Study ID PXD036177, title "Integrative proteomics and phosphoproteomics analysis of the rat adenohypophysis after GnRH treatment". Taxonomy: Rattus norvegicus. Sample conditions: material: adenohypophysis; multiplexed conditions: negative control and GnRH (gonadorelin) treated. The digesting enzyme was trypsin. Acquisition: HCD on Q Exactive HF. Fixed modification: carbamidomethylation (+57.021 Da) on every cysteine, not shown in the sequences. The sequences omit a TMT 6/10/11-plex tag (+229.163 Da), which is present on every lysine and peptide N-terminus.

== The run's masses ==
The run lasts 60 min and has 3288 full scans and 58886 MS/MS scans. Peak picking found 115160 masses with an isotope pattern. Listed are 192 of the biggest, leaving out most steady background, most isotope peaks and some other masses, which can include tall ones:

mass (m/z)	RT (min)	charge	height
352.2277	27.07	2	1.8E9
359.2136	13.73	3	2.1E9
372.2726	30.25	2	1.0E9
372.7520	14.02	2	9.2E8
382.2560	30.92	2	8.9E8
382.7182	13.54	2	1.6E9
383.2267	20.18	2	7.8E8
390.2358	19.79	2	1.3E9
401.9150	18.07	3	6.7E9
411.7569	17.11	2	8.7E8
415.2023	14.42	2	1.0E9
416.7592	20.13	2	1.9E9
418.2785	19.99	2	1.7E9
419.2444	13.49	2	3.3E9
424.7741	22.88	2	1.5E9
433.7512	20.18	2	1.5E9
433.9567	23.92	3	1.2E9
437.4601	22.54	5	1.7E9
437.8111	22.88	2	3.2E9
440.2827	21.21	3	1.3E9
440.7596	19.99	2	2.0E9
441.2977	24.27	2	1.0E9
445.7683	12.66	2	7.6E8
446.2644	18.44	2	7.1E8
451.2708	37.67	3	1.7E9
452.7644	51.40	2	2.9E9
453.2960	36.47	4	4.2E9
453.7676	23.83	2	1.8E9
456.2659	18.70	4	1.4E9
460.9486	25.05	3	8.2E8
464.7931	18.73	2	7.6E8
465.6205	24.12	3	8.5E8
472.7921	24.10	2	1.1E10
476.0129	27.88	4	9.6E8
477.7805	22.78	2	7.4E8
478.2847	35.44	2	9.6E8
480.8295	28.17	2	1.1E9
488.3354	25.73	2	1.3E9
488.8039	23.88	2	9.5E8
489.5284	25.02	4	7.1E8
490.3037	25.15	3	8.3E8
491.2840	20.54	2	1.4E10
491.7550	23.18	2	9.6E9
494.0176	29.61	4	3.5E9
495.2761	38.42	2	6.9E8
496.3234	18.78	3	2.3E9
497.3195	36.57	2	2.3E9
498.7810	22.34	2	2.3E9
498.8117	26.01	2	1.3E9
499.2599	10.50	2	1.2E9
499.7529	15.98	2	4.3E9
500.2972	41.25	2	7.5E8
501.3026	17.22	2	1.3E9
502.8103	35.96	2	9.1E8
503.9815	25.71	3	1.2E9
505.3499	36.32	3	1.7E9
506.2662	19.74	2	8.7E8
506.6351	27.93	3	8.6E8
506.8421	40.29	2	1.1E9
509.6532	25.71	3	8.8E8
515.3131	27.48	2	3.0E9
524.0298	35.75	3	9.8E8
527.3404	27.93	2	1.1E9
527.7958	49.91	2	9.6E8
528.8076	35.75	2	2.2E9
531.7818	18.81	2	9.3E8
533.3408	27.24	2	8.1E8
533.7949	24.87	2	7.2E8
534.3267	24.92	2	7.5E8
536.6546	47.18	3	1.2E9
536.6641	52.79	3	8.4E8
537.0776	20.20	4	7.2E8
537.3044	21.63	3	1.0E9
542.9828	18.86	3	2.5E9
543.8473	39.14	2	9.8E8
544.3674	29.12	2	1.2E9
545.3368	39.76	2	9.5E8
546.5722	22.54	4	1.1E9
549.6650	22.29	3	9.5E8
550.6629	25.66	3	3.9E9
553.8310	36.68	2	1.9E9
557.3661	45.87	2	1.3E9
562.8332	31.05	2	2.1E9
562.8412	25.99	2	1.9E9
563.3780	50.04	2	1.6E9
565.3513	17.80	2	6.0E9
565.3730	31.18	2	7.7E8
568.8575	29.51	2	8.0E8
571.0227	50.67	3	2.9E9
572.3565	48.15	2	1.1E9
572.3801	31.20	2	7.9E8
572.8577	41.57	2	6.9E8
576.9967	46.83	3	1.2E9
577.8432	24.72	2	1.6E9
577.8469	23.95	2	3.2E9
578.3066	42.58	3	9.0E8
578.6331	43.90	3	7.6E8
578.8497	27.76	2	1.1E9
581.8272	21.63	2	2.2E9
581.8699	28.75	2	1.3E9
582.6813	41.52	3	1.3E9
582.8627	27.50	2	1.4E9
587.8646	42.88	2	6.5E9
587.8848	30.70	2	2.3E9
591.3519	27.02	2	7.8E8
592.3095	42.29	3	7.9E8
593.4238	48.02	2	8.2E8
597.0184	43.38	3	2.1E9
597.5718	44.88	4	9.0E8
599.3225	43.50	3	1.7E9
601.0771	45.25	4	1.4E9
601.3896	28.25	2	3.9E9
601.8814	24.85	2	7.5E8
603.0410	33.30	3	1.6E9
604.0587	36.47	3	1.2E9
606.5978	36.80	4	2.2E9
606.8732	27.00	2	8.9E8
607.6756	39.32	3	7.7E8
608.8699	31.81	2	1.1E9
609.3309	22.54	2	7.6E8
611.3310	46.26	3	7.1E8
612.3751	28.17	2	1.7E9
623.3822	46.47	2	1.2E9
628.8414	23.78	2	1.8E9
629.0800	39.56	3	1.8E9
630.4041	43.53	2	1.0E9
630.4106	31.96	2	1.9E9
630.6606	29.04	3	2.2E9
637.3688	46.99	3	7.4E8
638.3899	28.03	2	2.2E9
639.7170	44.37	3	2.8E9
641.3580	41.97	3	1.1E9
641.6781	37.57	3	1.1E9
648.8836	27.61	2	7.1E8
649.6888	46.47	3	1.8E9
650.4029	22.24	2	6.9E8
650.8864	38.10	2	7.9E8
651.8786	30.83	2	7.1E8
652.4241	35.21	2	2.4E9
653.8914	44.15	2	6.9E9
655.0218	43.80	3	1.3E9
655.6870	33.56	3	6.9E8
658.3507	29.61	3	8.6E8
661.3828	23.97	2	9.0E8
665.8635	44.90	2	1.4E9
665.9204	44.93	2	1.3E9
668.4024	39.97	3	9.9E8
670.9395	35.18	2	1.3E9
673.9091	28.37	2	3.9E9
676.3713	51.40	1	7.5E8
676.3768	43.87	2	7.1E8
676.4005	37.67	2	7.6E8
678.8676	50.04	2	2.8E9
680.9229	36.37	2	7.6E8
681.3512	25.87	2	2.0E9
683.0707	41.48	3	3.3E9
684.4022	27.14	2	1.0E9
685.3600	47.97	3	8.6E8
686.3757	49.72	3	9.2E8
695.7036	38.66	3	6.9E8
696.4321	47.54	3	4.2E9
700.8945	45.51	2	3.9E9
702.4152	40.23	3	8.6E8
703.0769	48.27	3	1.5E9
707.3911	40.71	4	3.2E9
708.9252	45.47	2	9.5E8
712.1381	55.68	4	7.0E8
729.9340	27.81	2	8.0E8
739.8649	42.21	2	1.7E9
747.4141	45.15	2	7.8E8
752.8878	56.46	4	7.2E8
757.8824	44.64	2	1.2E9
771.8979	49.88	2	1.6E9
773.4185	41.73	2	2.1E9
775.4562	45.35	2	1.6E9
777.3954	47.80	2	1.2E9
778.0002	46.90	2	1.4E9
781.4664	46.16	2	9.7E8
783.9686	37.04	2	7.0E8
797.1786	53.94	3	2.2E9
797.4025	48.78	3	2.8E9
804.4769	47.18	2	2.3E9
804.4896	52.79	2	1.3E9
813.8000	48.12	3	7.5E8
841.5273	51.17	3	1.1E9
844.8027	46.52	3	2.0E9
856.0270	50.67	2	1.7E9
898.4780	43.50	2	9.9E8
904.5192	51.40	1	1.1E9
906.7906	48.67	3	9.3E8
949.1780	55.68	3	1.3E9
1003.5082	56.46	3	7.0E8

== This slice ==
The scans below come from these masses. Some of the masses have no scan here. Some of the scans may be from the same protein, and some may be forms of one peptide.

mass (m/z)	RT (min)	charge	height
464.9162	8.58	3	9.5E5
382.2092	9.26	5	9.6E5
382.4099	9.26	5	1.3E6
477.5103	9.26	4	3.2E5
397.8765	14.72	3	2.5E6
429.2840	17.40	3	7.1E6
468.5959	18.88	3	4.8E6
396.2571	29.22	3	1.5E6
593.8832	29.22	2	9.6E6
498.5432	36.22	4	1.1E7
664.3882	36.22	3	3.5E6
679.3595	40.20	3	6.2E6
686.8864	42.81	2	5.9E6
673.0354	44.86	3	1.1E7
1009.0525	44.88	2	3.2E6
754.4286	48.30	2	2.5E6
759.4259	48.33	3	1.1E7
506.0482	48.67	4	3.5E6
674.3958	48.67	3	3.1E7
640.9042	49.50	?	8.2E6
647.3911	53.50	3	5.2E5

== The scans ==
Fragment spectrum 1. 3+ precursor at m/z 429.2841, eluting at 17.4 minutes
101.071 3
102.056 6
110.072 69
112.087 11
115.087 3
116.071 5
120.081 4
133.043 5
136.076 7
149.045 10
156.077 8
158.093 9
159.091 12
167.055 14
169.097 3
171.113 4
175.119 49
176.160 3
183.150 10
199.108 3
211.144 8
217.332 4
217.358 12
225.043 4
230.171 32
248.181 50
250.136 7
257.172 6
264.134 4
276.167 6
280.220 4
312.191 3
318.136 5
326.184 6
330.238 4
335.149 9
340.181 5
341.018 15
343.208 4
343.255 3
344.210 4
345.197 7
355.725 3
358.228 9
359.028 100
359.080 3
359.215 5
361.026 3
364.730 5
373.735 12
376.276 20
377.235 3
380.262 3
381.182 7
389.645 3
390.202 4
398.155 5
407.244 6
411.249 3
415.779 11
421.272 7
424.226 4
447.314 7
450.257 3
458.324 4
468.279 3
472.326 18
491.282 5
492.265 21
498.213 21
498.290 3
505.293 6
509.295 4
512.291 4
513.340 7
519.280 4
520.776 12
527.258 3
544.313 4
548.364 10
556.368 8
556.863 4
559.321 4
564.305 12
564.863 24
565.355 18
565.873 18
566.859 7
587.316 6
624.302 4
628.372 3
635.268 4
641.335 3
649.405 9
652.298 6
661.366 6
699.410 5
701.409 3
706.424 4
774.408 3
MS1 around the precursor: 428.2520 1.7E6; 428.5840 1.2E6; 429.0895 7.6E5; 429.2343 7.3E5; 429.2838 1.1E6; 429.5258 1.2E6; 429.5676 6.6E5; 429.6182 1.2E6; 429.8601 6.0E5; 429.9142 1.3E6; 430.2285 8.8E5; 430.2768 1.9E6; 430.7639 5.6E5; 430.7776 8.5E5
Candidates, best first:
  KATALPAR: high, 90%
Ions assigned: [(175.119, "y1"), (343.208, "y3"), (628.372, "y6"), (699.410, "y7"), (380.262, "b3++"), (415.779, "b4++"), (472.326, "b5++"), (556.368, "b7++"), (158.093, "y1-NH3"), (326.184, "y3-NH3"), (112.087, "imm R-NH3"), (230.171, "whole tag")]

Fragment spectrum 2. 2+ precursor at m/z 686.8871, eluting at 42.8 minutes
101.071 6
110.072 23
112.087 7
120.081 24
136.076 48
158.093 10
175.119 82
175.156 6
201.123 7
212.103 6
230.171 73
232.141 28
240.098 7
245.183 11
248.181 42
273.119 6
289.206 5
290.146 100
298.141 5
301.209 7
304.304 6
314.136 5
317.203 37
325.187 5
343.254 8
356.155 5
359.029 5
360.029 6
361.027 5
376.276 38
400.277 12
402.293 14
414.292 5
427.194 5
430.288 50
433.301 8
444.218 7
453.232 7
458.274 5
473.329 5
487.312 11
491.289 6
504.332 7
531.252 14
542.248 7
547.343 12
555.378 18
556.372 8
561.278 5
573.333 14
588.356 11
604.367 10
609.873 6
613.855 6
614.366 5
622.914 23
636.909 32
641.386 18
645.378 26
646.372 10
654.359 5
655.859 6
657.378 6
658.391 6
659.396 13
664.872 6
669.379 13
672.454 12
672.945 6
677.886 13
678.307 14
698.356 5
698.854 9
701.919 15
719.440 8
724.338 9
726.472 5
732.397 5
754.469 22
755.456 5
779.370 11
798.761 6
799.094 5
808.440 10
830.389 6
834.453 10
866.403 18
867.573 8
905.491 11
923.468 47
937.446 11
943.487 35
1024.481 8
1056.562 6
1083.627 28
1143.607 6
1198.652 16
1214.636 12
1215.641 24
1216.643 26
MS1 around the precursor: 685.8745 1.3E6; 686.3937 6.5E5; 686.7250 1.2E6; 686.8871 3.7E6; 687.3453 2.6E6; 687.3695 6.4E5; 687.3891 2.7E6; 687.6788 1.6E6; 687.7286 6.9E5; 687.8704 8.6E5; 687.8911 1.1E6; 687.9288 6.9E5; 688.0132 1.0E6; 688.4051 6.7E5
Candidates, best first:
  SLPNILTDDR: very high, 99%
Ions assigned: [(175.119, "y1"), (290.146, "y2"), (732.397, "y6"), (943.487, "y8"), (1056.562, "y9"), (317.203, "b1"), (430.288, "b2"), (641.386, "b4"), (754.469, "b5"), (1083.627, "b8"), (1198.652, "b9"), (158.093, "y1-NH3"), (273.119, "y2-NH3"), (289.206, "a1"), (402.293, "a2"), (726.472, "a5"), (677.886, "parent-H2O++"), (325.187, "int(LPN)"), (112.087, "imm R-NH3"), (230.171, "whole tag")]

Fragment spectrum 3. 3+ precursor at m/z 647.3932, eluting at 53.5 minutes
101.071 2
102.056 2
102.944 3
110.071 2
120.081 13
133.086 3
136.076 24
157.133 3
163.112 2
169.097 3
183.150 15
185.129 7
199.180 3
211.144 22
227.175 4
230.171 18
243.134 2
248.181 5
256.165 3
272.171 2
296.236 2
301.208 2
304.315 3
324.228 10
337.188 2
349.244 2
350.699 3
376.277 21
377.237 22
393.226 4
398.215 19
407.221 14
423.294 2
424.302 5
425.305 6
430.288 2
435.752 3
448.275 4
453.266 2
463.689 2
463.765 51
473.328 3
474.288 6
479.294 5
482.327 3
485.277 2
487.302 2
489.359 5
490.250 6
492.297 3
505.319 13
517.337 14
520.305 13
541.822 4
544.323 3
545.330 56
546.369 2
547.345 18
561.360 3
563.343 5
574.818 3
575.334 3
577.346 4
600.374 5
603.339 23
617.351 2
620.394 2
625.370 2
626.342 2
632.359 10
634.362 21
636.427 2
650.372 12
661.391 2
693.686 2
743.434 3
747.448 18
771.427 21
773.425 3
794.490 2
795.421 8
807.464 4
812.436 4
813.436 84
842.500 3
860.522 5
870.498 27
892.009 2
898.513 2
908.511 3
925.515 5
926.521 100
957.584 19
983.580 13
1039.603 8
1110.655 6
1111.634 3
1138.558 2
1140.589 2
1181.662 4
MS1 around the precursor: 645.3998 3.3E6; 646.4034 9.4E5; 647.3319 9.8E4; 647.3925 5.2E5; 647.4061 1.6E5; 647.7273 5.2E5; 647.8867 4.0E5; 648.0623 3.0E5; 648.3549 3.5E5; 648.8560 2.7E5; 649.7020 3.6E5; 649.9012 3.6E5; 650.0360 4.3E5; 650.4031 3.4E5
Candidates, best first:
  EMIPAVLPLIEEK: very high, 99%
Ions assigned: [(376.277, "y1"), (505.319, "y2"), (634.362, "y3"), (747.448, "y4"), (860.522, "y5"), (957.584, "y6"), (479.294, "y6++"), (490.250, "b2"), (603.339, "b3"), (771.427, "b5"), (870.498, "b6"), (983.580, "b7"), (743.434, "a5"), (842.500, "a6"), (324.228, "int(LPL)"), (102.056, "imm E"), (230.171, "whole tag")]

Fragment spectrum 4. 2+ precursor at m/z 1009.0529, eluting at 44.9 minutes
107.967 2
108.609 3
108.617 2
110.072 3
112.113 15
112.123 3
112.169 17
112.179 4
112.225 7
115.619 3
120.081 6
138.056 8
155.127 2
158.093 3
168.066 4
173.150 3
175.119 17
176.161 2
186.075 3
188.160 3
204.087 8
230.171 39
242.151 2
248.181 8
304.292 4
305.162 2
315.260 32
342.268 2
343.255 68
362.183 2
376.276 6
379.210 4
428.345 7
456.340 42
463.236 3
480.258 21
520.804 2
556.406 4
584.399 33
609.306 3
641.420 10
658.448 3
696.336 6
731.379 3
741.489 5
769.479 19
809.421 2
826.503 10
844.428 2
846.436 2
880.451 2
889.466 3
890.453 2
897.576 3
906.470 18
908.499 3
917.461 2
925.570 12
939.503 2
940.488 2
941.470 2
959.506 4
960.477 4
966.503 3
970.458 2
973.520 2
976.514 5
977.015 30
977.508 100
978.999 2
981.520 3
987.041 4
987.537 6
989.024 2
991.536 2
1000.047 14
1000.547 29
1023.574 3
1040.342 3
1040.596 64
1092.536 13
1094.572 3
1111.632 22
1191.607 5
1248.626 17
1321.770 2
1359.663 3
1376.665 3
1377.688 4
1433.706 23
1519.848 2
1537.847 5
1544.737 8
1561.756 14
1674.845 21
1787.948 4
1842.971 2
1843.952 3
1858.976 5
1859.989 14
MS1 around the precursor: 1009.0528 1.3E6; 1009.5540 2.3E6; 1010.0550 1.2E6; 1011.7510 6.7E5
Candidates, best first:
  IIQGQGVDAPLSETGFR: very high, 99%
Ions assigned: [(175.119, "y1"), (379.210, "y3"), (480.258, "y4"), (609.306, "y5"), (696.336, "y6"), (809.421, "y7"), (906.470, "y8"), (977.508, "y9"), (1092.536, "y10"), (1191.607, "y11"), (1248.626, "y12"), (1433.706, "y14"), (1561.756, "y15"), (1674.845, "y16"), (343.255, "b1"), (456.340, "b2"), (584.399, "b3"), (641.420, "b4"), (769.479, "b5"), (826.503, "b6"), (925.570, "b7"), (1040.596, "b8"), (1111.632, "b9"), (1321.770, "b11"), (1537.847, "b13"), (1842.971, "b16"), (158.093, "y1-NH3"), (305.162, "y2-NH3"), (362.183, "y3-NH3"), (463.236, "y4-NH3"), (959.506, "y9-H2O"), (960.477, "y9-NH3"), (1359.663, "y13-NH3"), (1544.737, "y15-NH3"), (1023.574, "b8-NH3"), (1519.848, "b13-H2O"), (315.260, "a1"), (428.345, "a2"), (556.406, "a3"), (741.489, "a5"), (897.576, "a7"), (1000.047, "parent-H2O++"), (1000.547, "parent-NH3++"), (242.151, "int(IQ)"), (120.081, "imm F"), (230.171, "whole tag")]

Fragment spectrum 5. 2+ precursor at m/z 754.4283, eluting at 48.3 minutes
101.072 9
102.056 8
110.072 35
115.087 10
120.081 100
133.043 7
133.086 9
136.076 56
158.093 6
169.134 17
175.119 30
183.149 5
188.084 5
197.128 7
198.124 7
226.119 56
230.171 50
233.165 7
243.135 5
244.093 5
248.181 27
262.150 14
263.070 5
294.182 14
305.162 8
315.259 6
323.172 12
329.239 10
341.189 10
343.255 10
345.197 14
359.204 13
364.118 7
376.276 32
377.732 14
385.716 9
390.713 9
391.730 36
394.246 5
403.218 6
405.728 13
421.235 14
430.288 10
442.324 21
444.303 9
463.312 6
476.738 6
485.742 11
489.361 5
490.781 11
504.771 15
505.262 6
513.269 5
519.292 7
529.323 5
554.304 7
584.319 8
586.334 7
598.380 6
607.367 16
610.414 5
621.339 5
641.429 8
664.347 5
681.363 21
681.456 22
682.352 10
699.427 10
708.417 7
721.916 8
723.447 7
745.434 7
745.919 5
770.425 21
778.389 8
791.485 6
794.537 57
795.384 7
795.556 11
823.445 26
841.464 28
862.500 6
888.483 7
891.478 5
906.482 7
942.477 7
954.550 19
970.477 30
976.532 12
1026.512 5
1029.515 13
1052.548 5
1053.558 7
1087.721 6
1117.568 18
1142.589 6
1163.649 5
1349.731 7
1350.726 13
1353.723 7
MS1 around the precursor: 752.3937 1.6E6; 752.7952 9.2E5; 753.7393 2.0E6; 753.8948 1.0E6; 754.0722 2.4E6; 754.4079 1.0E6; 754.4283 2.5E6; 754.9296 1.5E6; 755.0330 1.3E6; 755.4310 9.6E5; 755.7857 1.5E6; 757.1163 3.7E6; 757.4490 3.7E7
Candidates, best first:
  DQLLYNPLFR: very high, 99%
Ions assigned: [(175.119, "y1"), (1163.649, "y9"), (345.197, "b1"), (586.334, "b3"), (699.427, "b4"), (862.500, "b5"), (976.532, "b6"), (158.093, "y1-NH3"), (305.162, "y2-NH3"), (745.434, "parent-H2O++"), (745.919, "parent-NH3++"), (101.072, "imm Q"), (120.081, "imm F"), (136.076, "imm Y"), (230.171, "whole tag")]
Another precursor seems to contribute: SLPAGDALYLSFNPPQPSR (3+, m/z 753.74): y2 262.150, y3 359.204, b2 430.288, y5 584.319, b4 598.380, b6 770.425, b7 841.464, y8 942.477, b8 954.550, y9 1029.515

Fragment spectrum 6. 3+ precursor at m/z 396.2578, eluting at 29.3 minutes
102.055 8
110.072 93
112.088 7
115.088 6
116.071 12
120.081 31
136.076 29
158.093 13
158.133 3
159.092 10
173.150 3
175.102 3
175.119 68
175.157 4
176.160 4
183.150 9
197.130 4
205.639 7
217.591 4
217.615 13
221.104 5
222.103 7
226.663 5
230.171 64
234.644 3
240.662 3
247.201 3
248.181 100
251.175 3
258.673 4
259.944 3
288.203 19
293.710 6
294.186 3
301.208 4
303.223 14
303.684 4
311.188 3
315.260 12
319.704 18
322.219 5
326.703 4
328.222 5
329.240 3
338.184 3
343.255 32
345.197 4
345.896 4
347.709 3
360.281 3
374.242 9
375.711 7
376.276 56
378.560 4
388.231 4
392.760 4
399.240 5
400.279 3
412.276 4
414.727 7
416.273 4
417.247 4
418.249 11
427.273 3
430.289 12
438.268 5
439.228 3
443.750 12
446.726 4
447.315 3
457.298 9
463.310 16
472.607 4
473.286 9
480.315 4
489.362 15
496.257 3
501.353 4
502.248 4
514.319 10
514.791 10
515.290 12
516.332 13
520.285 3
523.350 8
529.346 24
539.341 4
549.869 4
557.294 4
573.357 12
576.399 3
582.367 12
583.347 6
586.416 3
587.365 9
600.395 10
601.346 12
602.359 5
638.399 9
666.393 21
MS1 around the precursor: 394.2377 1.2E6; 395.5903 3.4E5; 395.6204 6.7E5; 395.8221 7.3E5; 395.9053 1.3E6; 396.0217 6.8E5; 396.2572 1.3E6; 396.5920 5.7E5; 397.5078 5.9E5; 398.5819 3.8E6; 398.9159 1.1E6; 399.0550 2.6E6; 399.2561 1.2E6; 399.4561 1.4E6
Candidates, best first:
  IGGGSPIK: high, 95%
Ions assigned: [(376.276, "y1"), (489.362, "y2"), (586.416, "y3"), (293.710, "y3++"), (343.255, "b1"), (400.279, "b2"), (457.298, "b3"), (514.319, "b4"), (601.346, "b5"), (328.222, "y4-H2O++"), (583.347, "b5-H2O"), (315.260, "a1"), (573.357, "a5"), (230.171, "whole tag")]

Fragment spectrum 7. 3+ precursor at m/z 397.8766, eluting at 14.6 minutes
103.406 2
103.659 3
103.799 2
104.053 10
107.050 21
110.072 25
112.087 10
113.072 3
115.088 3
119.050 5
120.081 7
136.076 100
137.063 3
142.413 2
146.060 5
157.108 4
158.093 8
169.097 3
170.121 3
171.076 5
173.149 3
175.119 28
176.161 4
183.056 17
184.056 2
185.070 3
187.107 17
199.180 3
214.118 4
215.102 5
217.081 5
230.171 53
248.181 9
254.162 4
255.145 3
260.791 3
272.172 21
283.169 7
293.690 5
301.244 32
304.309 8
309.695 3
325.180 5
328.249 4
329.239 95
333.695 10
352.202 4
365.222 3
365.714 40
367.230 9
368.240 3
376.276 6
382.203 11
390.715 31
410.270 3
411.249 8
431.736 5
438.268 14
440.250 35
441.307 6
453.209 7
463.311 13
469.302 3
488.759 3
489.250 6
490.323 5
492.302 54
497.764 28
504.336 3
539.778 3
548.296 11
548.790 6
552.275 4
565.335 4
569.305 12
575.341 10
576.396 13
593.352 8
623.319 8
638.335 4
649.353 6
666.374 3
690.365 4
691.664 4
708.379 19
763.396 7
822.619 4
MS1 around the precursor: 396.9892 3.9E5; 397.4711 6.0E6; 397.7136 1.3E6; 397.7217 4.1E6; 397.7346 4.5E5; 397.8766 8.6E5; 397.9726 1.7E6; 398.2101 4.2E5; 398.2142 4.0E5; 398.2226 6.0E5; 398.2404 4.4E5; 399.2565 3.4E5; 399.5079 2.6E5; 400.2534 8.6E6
Candidates, best first:
  HAMAVYDR: very high, 98%
Ions assigned: [(175.119, "y1"), (453.209, "y3"), (552.275, "y4"), (623.319, "y5"), (367.230, "b1"), (438.268, "b2"), (569.305, "b3"), (157.108, "y1-H2O"), (158.093, "y1-NH3"), (137.063, "y2-NH3++"), (410.270, "a2"), (104.053, "imm M"), (110.072, "imm H"), (112.087, "imm R-NH3"), (136.076, "imm Y"), (230.171, "whole tag")]

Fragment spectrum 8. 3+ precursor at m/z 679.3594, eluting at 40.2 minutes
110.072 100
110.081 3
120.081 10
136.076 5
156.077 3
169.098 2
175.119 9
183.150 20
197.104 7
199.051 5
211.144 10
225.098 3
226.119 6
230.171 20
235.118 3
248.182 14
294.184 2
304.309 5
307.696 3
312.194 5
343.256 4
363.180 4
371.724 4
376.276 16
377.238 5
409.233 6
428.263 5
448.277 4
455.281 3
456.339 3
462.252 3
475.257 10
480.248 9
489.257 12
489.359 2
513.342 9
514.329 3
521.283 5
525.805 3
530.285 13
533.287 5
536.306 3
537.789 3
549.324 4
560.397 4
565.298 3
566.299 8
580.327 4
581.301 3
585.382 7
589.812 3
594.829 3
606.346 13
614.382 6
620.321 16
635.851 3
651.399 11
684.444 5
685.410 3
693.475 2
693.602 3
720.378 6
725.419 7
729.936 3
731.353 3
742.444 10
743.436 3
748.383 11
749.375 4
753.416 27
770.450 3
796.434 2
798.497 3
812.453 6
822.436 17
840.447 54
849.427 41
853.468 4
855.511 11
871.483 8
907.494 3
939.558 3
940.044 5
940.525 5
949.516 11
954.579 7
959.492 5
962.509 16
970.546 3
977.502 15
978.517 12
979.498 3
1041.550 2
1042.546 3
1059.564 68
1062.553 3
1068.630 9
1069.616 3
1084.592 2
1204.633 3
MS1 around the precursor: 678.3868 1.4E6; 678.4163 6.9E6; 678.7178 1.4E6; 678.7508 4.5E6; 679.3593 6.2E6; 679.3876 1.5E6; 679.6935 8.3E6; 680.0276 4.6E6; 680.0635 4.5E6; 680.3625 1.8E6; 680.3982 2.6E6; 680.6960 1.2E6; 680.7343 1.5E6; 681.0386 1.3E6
Candidates, best first:
  FATGFSHPLTQSAVMGR: very high, 99%
Ions assigned: [(175.119, "y1"), (363.180, "y3"), (462.252, "y4"), (533.287, "y5"), (620.321, "y6"), (748.383, "y7"), (849.427, "y8"), (962.509, "y9"), (1059.564, "y10"), (530.285, "y10++"), (377.238, "b1"), (448.277, "b2"), (549.324, "b3"), (606.346, "b4"), (753.416, "b5"), (840.447, "b6"), (977.502, "b7"), (489.257, "b7++"), (537.789, "b8++"), (731.353, "y7-NH3"), (1041.550, "y10-H2O"), (1042.546, "y10-NH3"), (521.283, "y10-H2O++"), (589.812, "y11-H2O++"), (822.436, "b6-H2O"), (959.492, "b7-H2O"), (480.248, "b7-H2O++"), (635.851, "b10-H2O++"), (725.419, "a5"), (812.453, "a6"), (949.516, "a7"), (183.150, "int(PL-CO)"), (197.104, "int(SH-CO)"), (211.144, "int(PL)"), (225.098, "int(SH)"), (235.118, "int(HP)"), (294.184, "int(PLT-H2O)"), (312.194, "int(PLT)"), (110.072, "imm H"), (120.081, "imm F"), (230.171, "whole tag")]

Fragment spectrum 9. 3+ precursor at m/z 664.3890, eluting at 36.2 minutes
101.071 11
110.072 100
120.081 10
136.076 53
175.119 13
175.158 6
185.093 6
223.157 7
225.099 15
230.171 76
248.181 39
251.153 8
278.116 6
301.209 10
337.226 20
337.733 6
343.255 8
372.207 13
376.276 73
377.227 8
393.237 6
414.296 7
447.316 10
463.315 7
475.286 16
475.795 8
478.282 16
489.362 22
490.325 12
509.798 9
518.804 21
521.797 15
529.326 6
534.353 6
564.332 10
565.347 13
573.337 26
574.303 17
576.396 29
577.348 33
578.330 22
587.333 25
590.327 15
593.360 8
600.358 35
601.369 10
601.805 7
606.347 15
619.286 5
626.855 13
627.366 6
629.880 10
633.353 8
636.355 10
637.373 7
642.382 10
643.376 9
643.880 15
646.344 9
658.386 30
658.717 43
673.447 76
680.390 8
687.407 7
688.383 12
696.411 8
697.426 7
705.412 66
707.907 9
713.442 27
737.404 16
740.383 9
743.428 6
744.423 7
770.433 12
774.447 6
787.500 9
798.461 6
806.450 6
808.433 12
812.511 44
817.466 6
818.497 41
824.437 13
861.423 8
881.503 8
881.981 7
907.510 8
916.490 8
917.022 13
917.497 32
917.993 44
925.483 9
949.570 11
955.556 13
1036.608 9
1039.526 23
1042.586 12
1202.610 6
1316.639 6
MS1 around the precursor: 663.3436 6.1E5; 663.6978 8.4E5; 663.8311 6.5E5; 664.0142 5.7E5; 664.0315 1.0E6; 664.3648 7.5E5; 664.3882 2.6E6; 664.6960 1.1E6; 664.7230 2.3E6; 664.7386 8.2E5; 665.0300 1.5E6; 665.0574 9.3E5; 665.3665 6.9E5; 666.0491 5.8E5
Candidates, best first:
  ALADLVHSHIQSNK: very high, 99%
Ions assigned: [(376.276, "y1"), (490.325, "y2"), (577.348, "y3"), (705.412, "y4"), (818.497, "y5"), (955.556, "y6"), (478.282, "y6++"), (1042.586, "y7"), (521.797, "y7++"), (590.327, "y8++"), (696.411, "y10++"), (301.209, "b1"), (414.296, "b2"), (600.358, "b4"), (713.442, "b5"), (812.511, "b6"), (949.570, "b7"), (475.286, "b7++"), (1036.608, "b8"), (518.804, "b8++"), (587.333, "b9++"), (643.880, "b10++"), (707.907, "b11++"), (687.407, "y4-H2O"), (688.383, "y4-NH3"), (509.798, "b8-H2O++"), (578.330, "b9-H2O++"), (658.386, "parent-H2O+++"), (658.717, "parent-NH3+++"), (223.157, "int(HI-CO)"), (225.099, "int(HS)"), (251.153, "int(HI)"), (101.071, "imm Q"), (110.072, "imm H"), (230.171, "whole tag")]

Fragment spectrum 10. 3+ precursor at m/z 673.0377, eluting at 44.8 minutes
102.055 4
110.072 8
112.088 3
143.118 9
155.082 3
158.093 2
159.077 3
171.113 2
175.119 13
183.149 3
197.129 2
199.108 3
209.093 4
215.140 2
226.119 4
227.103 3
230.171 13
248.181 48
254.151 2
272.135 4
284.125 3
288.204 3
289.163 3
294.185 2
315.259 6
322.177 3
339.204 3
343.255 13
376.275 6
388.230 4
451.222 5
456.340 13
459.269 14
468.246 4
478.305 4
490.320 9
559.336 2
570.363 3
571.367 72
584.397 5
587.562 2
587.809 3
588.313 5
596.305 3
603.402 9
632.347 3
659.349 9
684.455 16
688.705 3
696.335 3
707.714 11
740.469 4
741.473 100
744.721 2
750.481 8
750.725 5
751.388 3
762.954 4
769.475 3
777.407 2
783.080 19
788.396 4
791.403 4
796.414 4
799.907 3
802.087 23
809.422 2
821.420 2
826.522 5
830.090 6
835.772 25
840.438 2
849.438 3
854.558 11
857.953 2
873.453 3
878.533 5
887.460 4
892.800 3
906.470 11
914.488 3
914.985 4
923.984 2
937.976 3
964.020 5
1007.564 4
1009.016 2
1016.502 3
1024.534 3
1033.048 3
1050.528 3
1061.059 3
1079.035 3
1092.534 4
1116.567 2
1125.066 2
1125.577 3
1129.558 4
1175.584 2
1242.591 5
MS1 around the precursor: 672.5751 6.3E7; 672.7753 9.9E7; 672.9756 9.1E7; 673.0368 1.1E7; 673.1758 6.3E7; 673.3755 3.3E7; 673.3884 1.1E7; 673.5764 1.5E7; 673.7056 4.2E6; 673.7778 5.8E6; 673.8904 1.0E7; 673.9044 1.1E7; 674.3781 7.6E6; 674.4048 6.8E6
The same neutral mass as scan 4, in a different charge state and at about the same time. Recurring here: that scan's b2, b3, b5, y1, y6, y7, y8 and y10.
Candidates, best first:
  IIQGQGVDAPLSETGFR: high, 90%
Ions assigned: [(175.119, "y1"), (696.335, "y6"), (809.422, "y7"), (906.470, "y8"), (1092.534, "y10"), (596.305, "y11++"), (343.255, "b1"), (456.340, "b2"), (584.397, "b3"), (769.475, "b5"), (158.093, "y1-NH3"), (791.403, "y7-H2O"), (315.259, "a1"), (102.055, "imm E"), (112.088, "imm R-NH3"), (230.171, "whole tag")]

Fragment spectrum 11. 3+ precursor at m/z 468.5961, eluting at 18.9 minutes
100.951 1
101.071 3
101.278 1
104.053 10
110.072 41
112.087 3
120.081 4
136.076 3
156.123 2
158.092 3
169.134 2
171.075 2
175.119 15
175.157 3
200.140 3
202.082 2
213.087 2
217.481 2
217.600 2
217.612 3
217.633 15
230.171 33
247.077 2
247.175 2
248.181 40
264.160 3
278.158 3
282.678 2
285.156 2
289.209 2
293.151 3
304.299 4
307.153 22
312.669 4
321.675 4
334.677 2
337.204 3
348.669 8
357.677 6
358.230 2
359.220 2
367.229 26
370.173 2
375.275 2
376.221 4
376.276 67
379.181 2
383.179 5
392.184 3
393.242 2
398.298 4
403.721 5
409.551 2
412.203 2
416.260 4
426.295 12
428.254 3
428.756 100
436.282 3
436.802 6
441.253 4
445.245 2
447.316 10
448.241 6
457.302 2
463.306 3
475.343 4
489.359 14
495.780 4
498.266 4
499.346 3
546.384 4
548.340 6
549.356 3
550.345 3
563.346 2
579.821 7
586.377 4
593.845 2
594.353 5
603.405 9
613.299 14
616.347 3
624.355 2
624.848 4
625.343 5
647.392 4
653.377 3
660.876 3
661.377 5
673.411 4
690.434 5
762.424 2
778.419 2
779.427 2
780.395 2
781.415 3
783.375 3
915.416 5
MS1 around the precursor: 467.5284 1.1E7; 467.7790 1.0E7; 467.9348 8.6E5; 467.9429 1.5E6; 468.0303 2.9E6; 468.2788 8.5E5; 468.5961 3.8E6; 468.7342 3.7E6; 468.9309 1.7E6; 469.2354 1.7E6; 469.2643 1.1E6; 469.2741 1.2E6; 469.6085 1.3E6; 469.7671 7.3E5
Candidates, best first:
  HMDTSNIK: very high, 99%
Ions assigned: [(376.276, "y1"), (489.359, "y2"), (603.405, "y3"), (690.434, "y4"), (367.229, "b1"), (498.266, "b2"), (613.299, "b3"), (307.153, "b3++"), (357.677, "b4++"), (915.416, "b6"), (586.377, "y3-NH3"), (673.411, "y4-NH3"), (337.204, "y4-NH3++"), (445.245, "y6-NH3++"), (348.669, "b4-H2O++"), (783.375, "b5-H2O"), (392.184, "b5-H2O++"), (104.053, "imm M"), (110.072, "imm H"), (230.171, "whole tag")]

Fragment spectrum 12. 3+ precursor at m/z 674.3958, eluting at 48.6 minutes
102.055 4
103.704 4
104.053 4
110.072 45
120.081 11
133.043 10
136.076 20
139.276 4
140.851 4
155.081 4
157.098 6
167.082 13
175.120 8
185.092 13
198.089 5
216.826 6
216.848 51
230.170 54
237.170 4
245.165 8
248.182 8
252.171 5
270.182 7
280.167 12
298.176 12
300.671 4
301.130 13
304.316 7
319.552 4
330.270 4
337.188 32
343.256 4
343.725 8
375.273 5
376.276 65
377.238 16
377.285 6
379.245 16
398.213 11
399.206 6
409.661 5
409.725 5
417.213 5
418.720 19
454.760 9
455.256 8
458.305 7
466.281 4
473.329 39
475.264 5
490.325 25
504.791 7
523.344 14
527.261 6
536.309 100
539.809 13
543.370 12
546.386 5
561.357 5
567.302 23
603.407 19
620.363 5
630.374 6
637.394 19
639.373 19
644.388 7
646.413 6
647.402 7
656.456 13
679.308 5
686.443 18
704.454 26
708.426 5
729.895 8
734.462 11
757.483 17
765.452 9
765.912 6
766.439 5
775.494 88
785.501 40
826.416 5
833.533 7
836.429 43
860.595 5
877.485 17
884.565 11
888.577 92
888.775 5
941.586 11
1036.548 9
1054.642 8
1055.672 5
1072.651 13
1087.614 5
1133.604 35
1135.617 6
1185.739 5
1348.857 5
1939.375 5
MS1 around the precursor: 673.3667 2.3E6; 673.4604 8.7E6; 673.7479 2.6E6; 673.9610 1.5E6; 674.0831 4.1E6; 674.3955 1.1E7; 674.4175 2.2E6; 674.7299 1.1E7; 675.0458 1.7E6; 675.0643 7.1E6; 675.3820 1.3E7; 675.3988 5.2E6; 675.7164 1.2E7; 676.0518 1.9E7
Candidates, best first:
  FIITALPSIYHCK: very high, 99%
Ions assigned: [(376.276, "y1"), (536.309, "y2"), (337.188, "y3++"), (836.429, "y4"), (418.720, "y4++"), (475.264, "y5++"), (1036.548, "y6"), (1133.604, "y7"), (567.302, "y7++"), (766.439, "y11++"), (377.238, "b1"), (490.325, "b2"), (603.407, "b3"), (704.454, "b4"), (775.494, "b5"), (888.577, "b6"), (1072.651, "b8"), (1185.739, "b9"), (686.443, "b4-H2O"), (757.483, "b5-H2O"), (1054.642, "b8-H2O"), (157.098, "int(PS-CO)"), (167.082, "int(PS-H2O)"), (185.092, "int(PS)"), (280.167, "int(LPS-H2O)"), (298.176, "int(LPS)"), (301.130, "int(YH)"), (110.072, "imm H"), (120.081, "imm F"), (133.043, "imm C(cam)"), (136.076, "imm Y"), (230.170, "whole tag")]

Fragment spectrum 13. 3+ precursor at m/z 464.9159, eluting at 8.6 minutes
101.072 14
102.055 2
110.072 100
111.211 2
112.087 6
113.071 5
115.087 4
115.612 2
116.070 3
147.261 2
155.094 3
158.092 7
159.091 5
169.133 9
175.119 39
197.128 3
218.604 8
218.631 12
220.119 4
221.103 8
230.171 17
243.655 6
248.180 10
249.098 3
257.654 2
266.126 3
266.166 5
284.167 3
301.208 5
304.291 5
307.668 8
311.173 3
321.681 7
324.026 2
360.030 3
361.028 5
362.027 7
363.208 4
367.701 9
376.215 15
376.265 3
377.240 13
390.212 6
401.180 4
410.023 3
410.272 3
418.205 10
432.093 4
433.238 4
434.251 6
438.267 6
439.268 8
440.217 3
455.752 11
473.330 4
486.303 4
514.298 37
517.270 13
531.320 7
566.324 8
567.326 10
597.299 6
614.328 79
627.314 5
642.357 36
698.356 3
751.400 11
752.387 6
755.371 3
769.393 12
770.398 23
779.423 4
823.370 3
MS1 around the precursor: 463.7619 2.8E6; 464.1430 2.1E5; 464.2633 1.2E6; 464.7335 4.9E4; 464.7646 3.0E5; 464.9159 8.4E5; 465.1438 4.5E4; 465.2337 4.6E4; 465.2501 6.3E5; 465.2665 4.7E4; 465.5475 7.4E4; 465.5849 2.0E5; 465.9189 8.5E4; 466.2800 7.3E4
Candidates, best first:
  FHQHPVNER: very high, 99%
Ions assigned: [(175.119, "y1"), (418.205, "y3"), (517.270, "y4"), (614.328, "y5"), (307.668, "y5++"), (377.240, "b1"), (514.298, "b2"), (257.654, "b2++"), (642.357, "b3"), (321.681, "b3++"), (779.423, "b4"), (390.212, "b4++"), (158.092, "y1-NH3"), (401.180, "y3-NH3"), (597.299, "y5-NH3"), (486.303, "a2"), (169.133, "int(PV-CO)"), (197.128, "int(PV)"), (266.126, "int(HQ)"), (311.173, "int(PVN)"), (440.217, "int(PVNE)"), (101.072, "imm Q"), (102.055, "imm E"), (110.072, "imm H"), (112.087, "imm R-NH3"), (230.171, "whole tag")]

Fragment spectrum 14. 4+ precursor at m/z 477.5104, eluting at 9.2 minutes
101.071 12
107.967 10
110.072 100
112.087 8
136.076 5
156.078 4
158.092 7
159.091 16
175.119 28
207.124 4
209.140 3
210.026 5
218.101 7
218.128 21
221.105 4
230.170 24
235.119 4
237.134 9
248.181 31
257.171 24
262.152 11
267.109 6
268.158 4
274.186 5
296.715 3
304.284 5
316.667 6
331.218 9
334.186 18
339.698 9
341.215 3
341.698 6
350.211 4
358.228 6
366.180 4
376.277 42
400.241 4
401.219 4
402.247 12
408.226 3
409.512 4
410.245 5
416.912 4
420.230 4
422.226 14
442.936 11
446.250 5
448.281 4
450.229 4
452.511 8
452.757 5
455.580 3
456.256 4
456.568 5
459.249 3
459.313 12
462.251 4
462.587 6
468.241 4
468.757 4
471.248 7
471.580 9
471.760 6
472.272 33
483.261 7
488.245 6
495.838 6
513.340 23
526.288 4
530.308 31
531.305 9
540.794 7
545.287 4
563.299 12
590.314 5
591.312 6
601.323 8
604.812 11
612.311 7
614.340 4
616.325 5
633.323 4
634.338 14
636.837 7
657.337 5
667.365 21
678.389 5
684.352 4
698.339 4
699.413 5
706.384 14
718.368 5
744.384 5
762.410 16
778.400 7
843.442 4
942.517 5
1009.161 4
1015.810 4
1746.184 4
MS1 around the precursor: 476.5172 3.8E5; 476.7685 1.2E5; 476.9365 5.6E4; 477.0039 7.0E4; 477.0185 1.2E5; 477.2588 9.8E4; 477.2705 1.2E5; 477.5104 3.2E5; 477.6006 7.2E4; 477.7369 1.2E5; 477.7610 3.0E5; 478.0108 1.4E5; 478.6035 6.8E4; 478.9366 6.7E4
Candidates, best first:
  QNPHHVHEWHK: very high, 99%
Ions assigned: [(376.277, "y1"), (513.340, "y2"), (257.171, "y2++"), (699.413, "y3"), (350.211, "y3++"), (483.261, "y5++"), (601.323, "y7++"), (401.219, "y7+++"), (358.228, "b1"), (472.272, "b2"), (706.384, "b4"), (843.442, "b5"), (422.226, "b5++"), (942.517, "b6"), (471.760, "b6++"), (604.812, "b8++"), (341.698, "y3-NH3++"), (678.389, "a4"), (366.180, "int(VHE)"), (471.248, "int(PHHV)"), (101.071, "imm Q"), (110.072, "imm H"), (159.091, "imm W"), (230.170, "whole tag")]

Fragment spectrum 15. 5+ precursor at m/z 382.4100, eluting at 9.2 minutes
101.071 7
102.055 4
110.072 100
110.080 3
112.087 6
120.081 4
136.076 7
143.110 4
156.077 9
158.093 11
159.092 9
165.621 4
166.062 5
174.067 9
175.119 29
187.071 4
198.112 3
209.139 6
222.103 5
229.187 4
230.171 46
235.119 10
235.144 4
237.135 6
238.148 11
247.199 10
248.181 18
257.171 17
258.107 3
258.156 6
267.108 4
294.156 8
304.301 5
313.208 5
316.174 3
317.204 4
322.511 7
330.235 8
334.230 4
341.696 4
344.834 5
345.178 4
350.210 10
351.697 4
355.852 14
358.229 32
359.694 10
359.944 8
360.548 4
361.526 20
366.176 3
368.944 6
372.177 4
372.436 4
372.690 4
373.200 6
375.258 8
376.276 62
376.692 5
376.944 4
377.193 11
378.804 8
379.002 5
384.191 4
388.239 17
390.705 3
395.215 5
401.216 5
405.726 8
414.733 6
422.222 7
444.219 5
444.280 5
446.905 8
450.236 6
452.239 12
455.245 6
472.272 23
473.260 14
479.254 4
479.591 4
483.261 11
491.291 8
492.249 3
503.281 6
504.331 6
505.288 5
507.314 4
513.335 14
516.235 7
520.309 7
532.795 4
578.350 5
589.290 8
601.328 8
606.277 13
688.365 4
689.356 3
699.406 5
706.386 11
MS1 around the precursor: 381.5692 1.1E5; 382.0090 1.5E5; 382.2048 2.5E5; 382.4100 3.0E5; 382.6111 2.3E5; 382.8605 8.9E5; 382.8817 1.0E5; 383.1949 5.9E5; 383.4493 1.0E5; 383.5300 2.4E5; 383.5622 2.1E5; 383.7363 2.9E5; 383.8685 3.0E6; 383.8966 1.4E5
Candidates, best first:
  QNPHHVHEWHK selected as M+1: very high, 99%
Ions assigned: [(376.276, "y1"), (513.335, "y2"), (257.171, "y2++"), (699.406, "y3"), (350.210, "y3++"), (414.733, "y4++"), (483.261, "y5++"), (322.511, "y5+++"), (532.795, "y6++"), (601.328, "y7++"), (401.216, "y7+++"), (446.905, "y8+++"), (479.254, "y9+++"), (358.229, "b1"), (472.272, "b2"), (706.386, "b4"), (422.222, "b5++"), (341.696, "y3-NH3++"), (405.726, "y4-H2O++"), (455.245, "b2-NH3"), (688.365, "b4-H2O"), (689.356, "b4-NH3"), (345.178, "b4-NH3++"), (330.235, "a1"), (444.280, "a2"), (378.804, "parent-NH3^5"), (209.139, "int(HV-CO)"), (235.119, "int(PH)"), (237.135, "int(HV)"), (267.108, "int(HE)"), (366.176, "int(VHE)"), (372.177, "int(PHH)"), (101.071, "imm Q"), (102.055, "imm E"), (110.072, "imm H"), (159.092, "imm W"), (230.171, "whole tag"), (379.002, "parent-NH3^5 isotope"), (479.591, "y9+++ isotope")]

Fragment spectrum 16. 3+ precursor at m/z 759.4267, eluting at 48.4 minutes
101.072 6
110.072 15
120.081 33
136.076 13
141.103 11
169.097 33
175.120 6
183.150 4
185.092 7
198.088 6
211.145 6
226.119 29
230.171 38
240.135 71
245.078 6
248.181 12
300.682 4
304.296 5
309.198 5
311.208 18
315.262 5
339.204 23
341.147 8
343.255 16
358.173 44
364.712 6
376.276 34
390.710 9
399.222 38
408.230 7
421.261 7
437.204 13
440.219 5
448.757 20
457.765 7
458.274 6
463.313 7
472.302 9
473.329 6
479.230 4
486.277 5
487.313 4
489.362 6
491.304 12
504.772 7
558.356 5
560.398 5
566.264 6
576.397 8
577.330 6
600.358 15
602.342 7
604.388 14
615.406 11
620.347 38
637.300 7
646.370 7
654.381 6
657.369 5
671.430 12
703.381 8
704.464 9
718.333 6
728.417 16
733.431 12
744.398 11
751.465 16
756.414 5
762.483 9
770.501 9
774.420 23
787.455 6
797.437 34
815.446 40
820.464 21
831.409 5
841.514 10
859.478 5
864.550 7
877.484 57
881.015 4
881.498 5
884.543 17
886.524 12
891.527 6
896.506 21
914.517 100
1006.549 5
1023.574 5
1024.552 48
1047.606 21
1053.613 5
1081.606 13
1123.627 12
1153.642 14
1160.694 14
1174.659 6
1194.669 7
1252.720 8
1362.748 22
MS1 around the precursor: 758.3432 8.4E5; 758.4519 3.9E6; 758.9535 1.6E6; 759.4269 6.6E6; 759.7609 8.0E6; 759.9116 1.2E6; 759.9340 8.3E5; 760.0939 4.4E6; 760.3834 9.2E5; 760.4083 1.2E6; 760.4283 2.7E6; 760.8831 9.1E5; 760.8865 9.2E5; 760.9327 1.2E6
Candidates, best first:
  LEQQSVPAAVFGSLKED: very high, 99%
Ions assigned: [(620.347, "y3"), (733.431, "y4"), (820.464, "y5"), (877.484, "y6"), (1024.552, "y7"), (1123.627, "y8"), (1194.669, "y9"), (1362.748, "y11"), (343.255, "b1"), (472.302, "b2"), (600.358, "b3"), (728.417, "b4"), (815.446, "b5"), (914.517, "b6"), (1153.642, "b9"), (1252.720, "b10"), (245.078, "y2-H2O"), (602.342, "y3-H2O"), (859.478, "y6-H2O"), (1006.549, "y7-H2O"), (797.437, "b5-H2O"), (896.506, "b6-H2O"), (315.262, "a1"), (787.455, "a5"), (886.524, "a6"), (240.135, "int(PAA)"), (339.204, "int(VPAA)"), (486.277, "int(PAAVF)"), (615.406, "int(GSLK)"), (101.072, "imm Q"), (120.081, "imm F"), (230.171, "whole tag")]

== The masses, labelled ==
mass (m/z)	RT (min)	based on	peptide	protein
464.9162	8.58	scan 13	FHQHPVNER	Glt8d1
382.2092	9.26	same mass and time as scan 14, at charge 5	QNPHHVHEWHK	Xab2
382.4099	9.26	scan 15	QNPHHVHEWHK selected as M+1	Xab2
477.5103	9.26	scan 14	QNPHHVHEWHK	Xab2
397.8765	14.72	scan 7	HAMAVYDR	Xab2
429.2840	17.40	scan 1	KATALPAR	Xab2
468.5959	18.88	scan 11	HMDTSNIK	Glt8d1
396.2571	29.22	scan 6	IGGGSPIK	Fech
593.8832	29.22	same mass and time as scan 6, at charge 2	IGGGSPIK	Fech
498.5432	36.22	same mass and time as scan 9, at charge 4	ALADLVHSHIQSNK	Fech
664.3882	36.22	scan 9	ALADLVHSHIQSNK	Fech
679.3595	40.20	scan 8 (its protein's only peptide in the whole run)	FATGFSHPLTQSAVMGR	Cybc1 (rests on one peptide)
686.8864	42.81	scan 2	SLPNILTDDR	Nol10
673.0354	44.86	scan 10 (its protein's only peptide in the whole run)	IIQGQGVDAPLSETGFR	Tigar (rests on one peptide)
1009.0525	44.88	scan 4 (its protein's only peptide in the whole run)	IIQGQGVDAPLSETGFR	Tigar (rests on one peptide)
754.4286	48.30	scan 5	DQLLYNPLFR	Galnt3
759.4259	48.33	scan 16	LEQQSVPAAVFGSLKED	Xab2
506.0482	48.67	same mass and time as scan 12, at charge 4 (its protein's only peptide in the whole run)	FIITALPSIYHCK	Tmx1 (rests on one peptide)
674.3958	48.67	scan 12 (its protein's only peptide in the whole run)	FIITALPSIYHCK	Tmx1 (rests on one peptide)
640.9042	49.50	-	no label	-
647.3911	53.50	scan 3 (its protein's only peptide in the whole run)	EMIPAVLPLIEEK	Ap4e1 (rests on one peptide)

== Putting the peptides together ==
- Scans 1, 7, 14, 15 and 16: 4 peptides of Pre-mRNA-splicing factor SYF1 (Xab2, Q99PK0). These scans cover residues 352-362, 458-465, 611-618 and 839-855 of its 855 residues.
- Scans 6 and 9: 2 peptides of Ferrochelatase (Fech, A0A8I6GEM4). These scans cover residues 156-163 and 410-423 of its 453 residues.
- Scans 11 and 13: 2 peptides of Glycosyltransferase 8 domain-containing protein 1 (Glt8d1, Q6AYF6). These scans cover residues 54-62 and 364-371 of its 371 residues.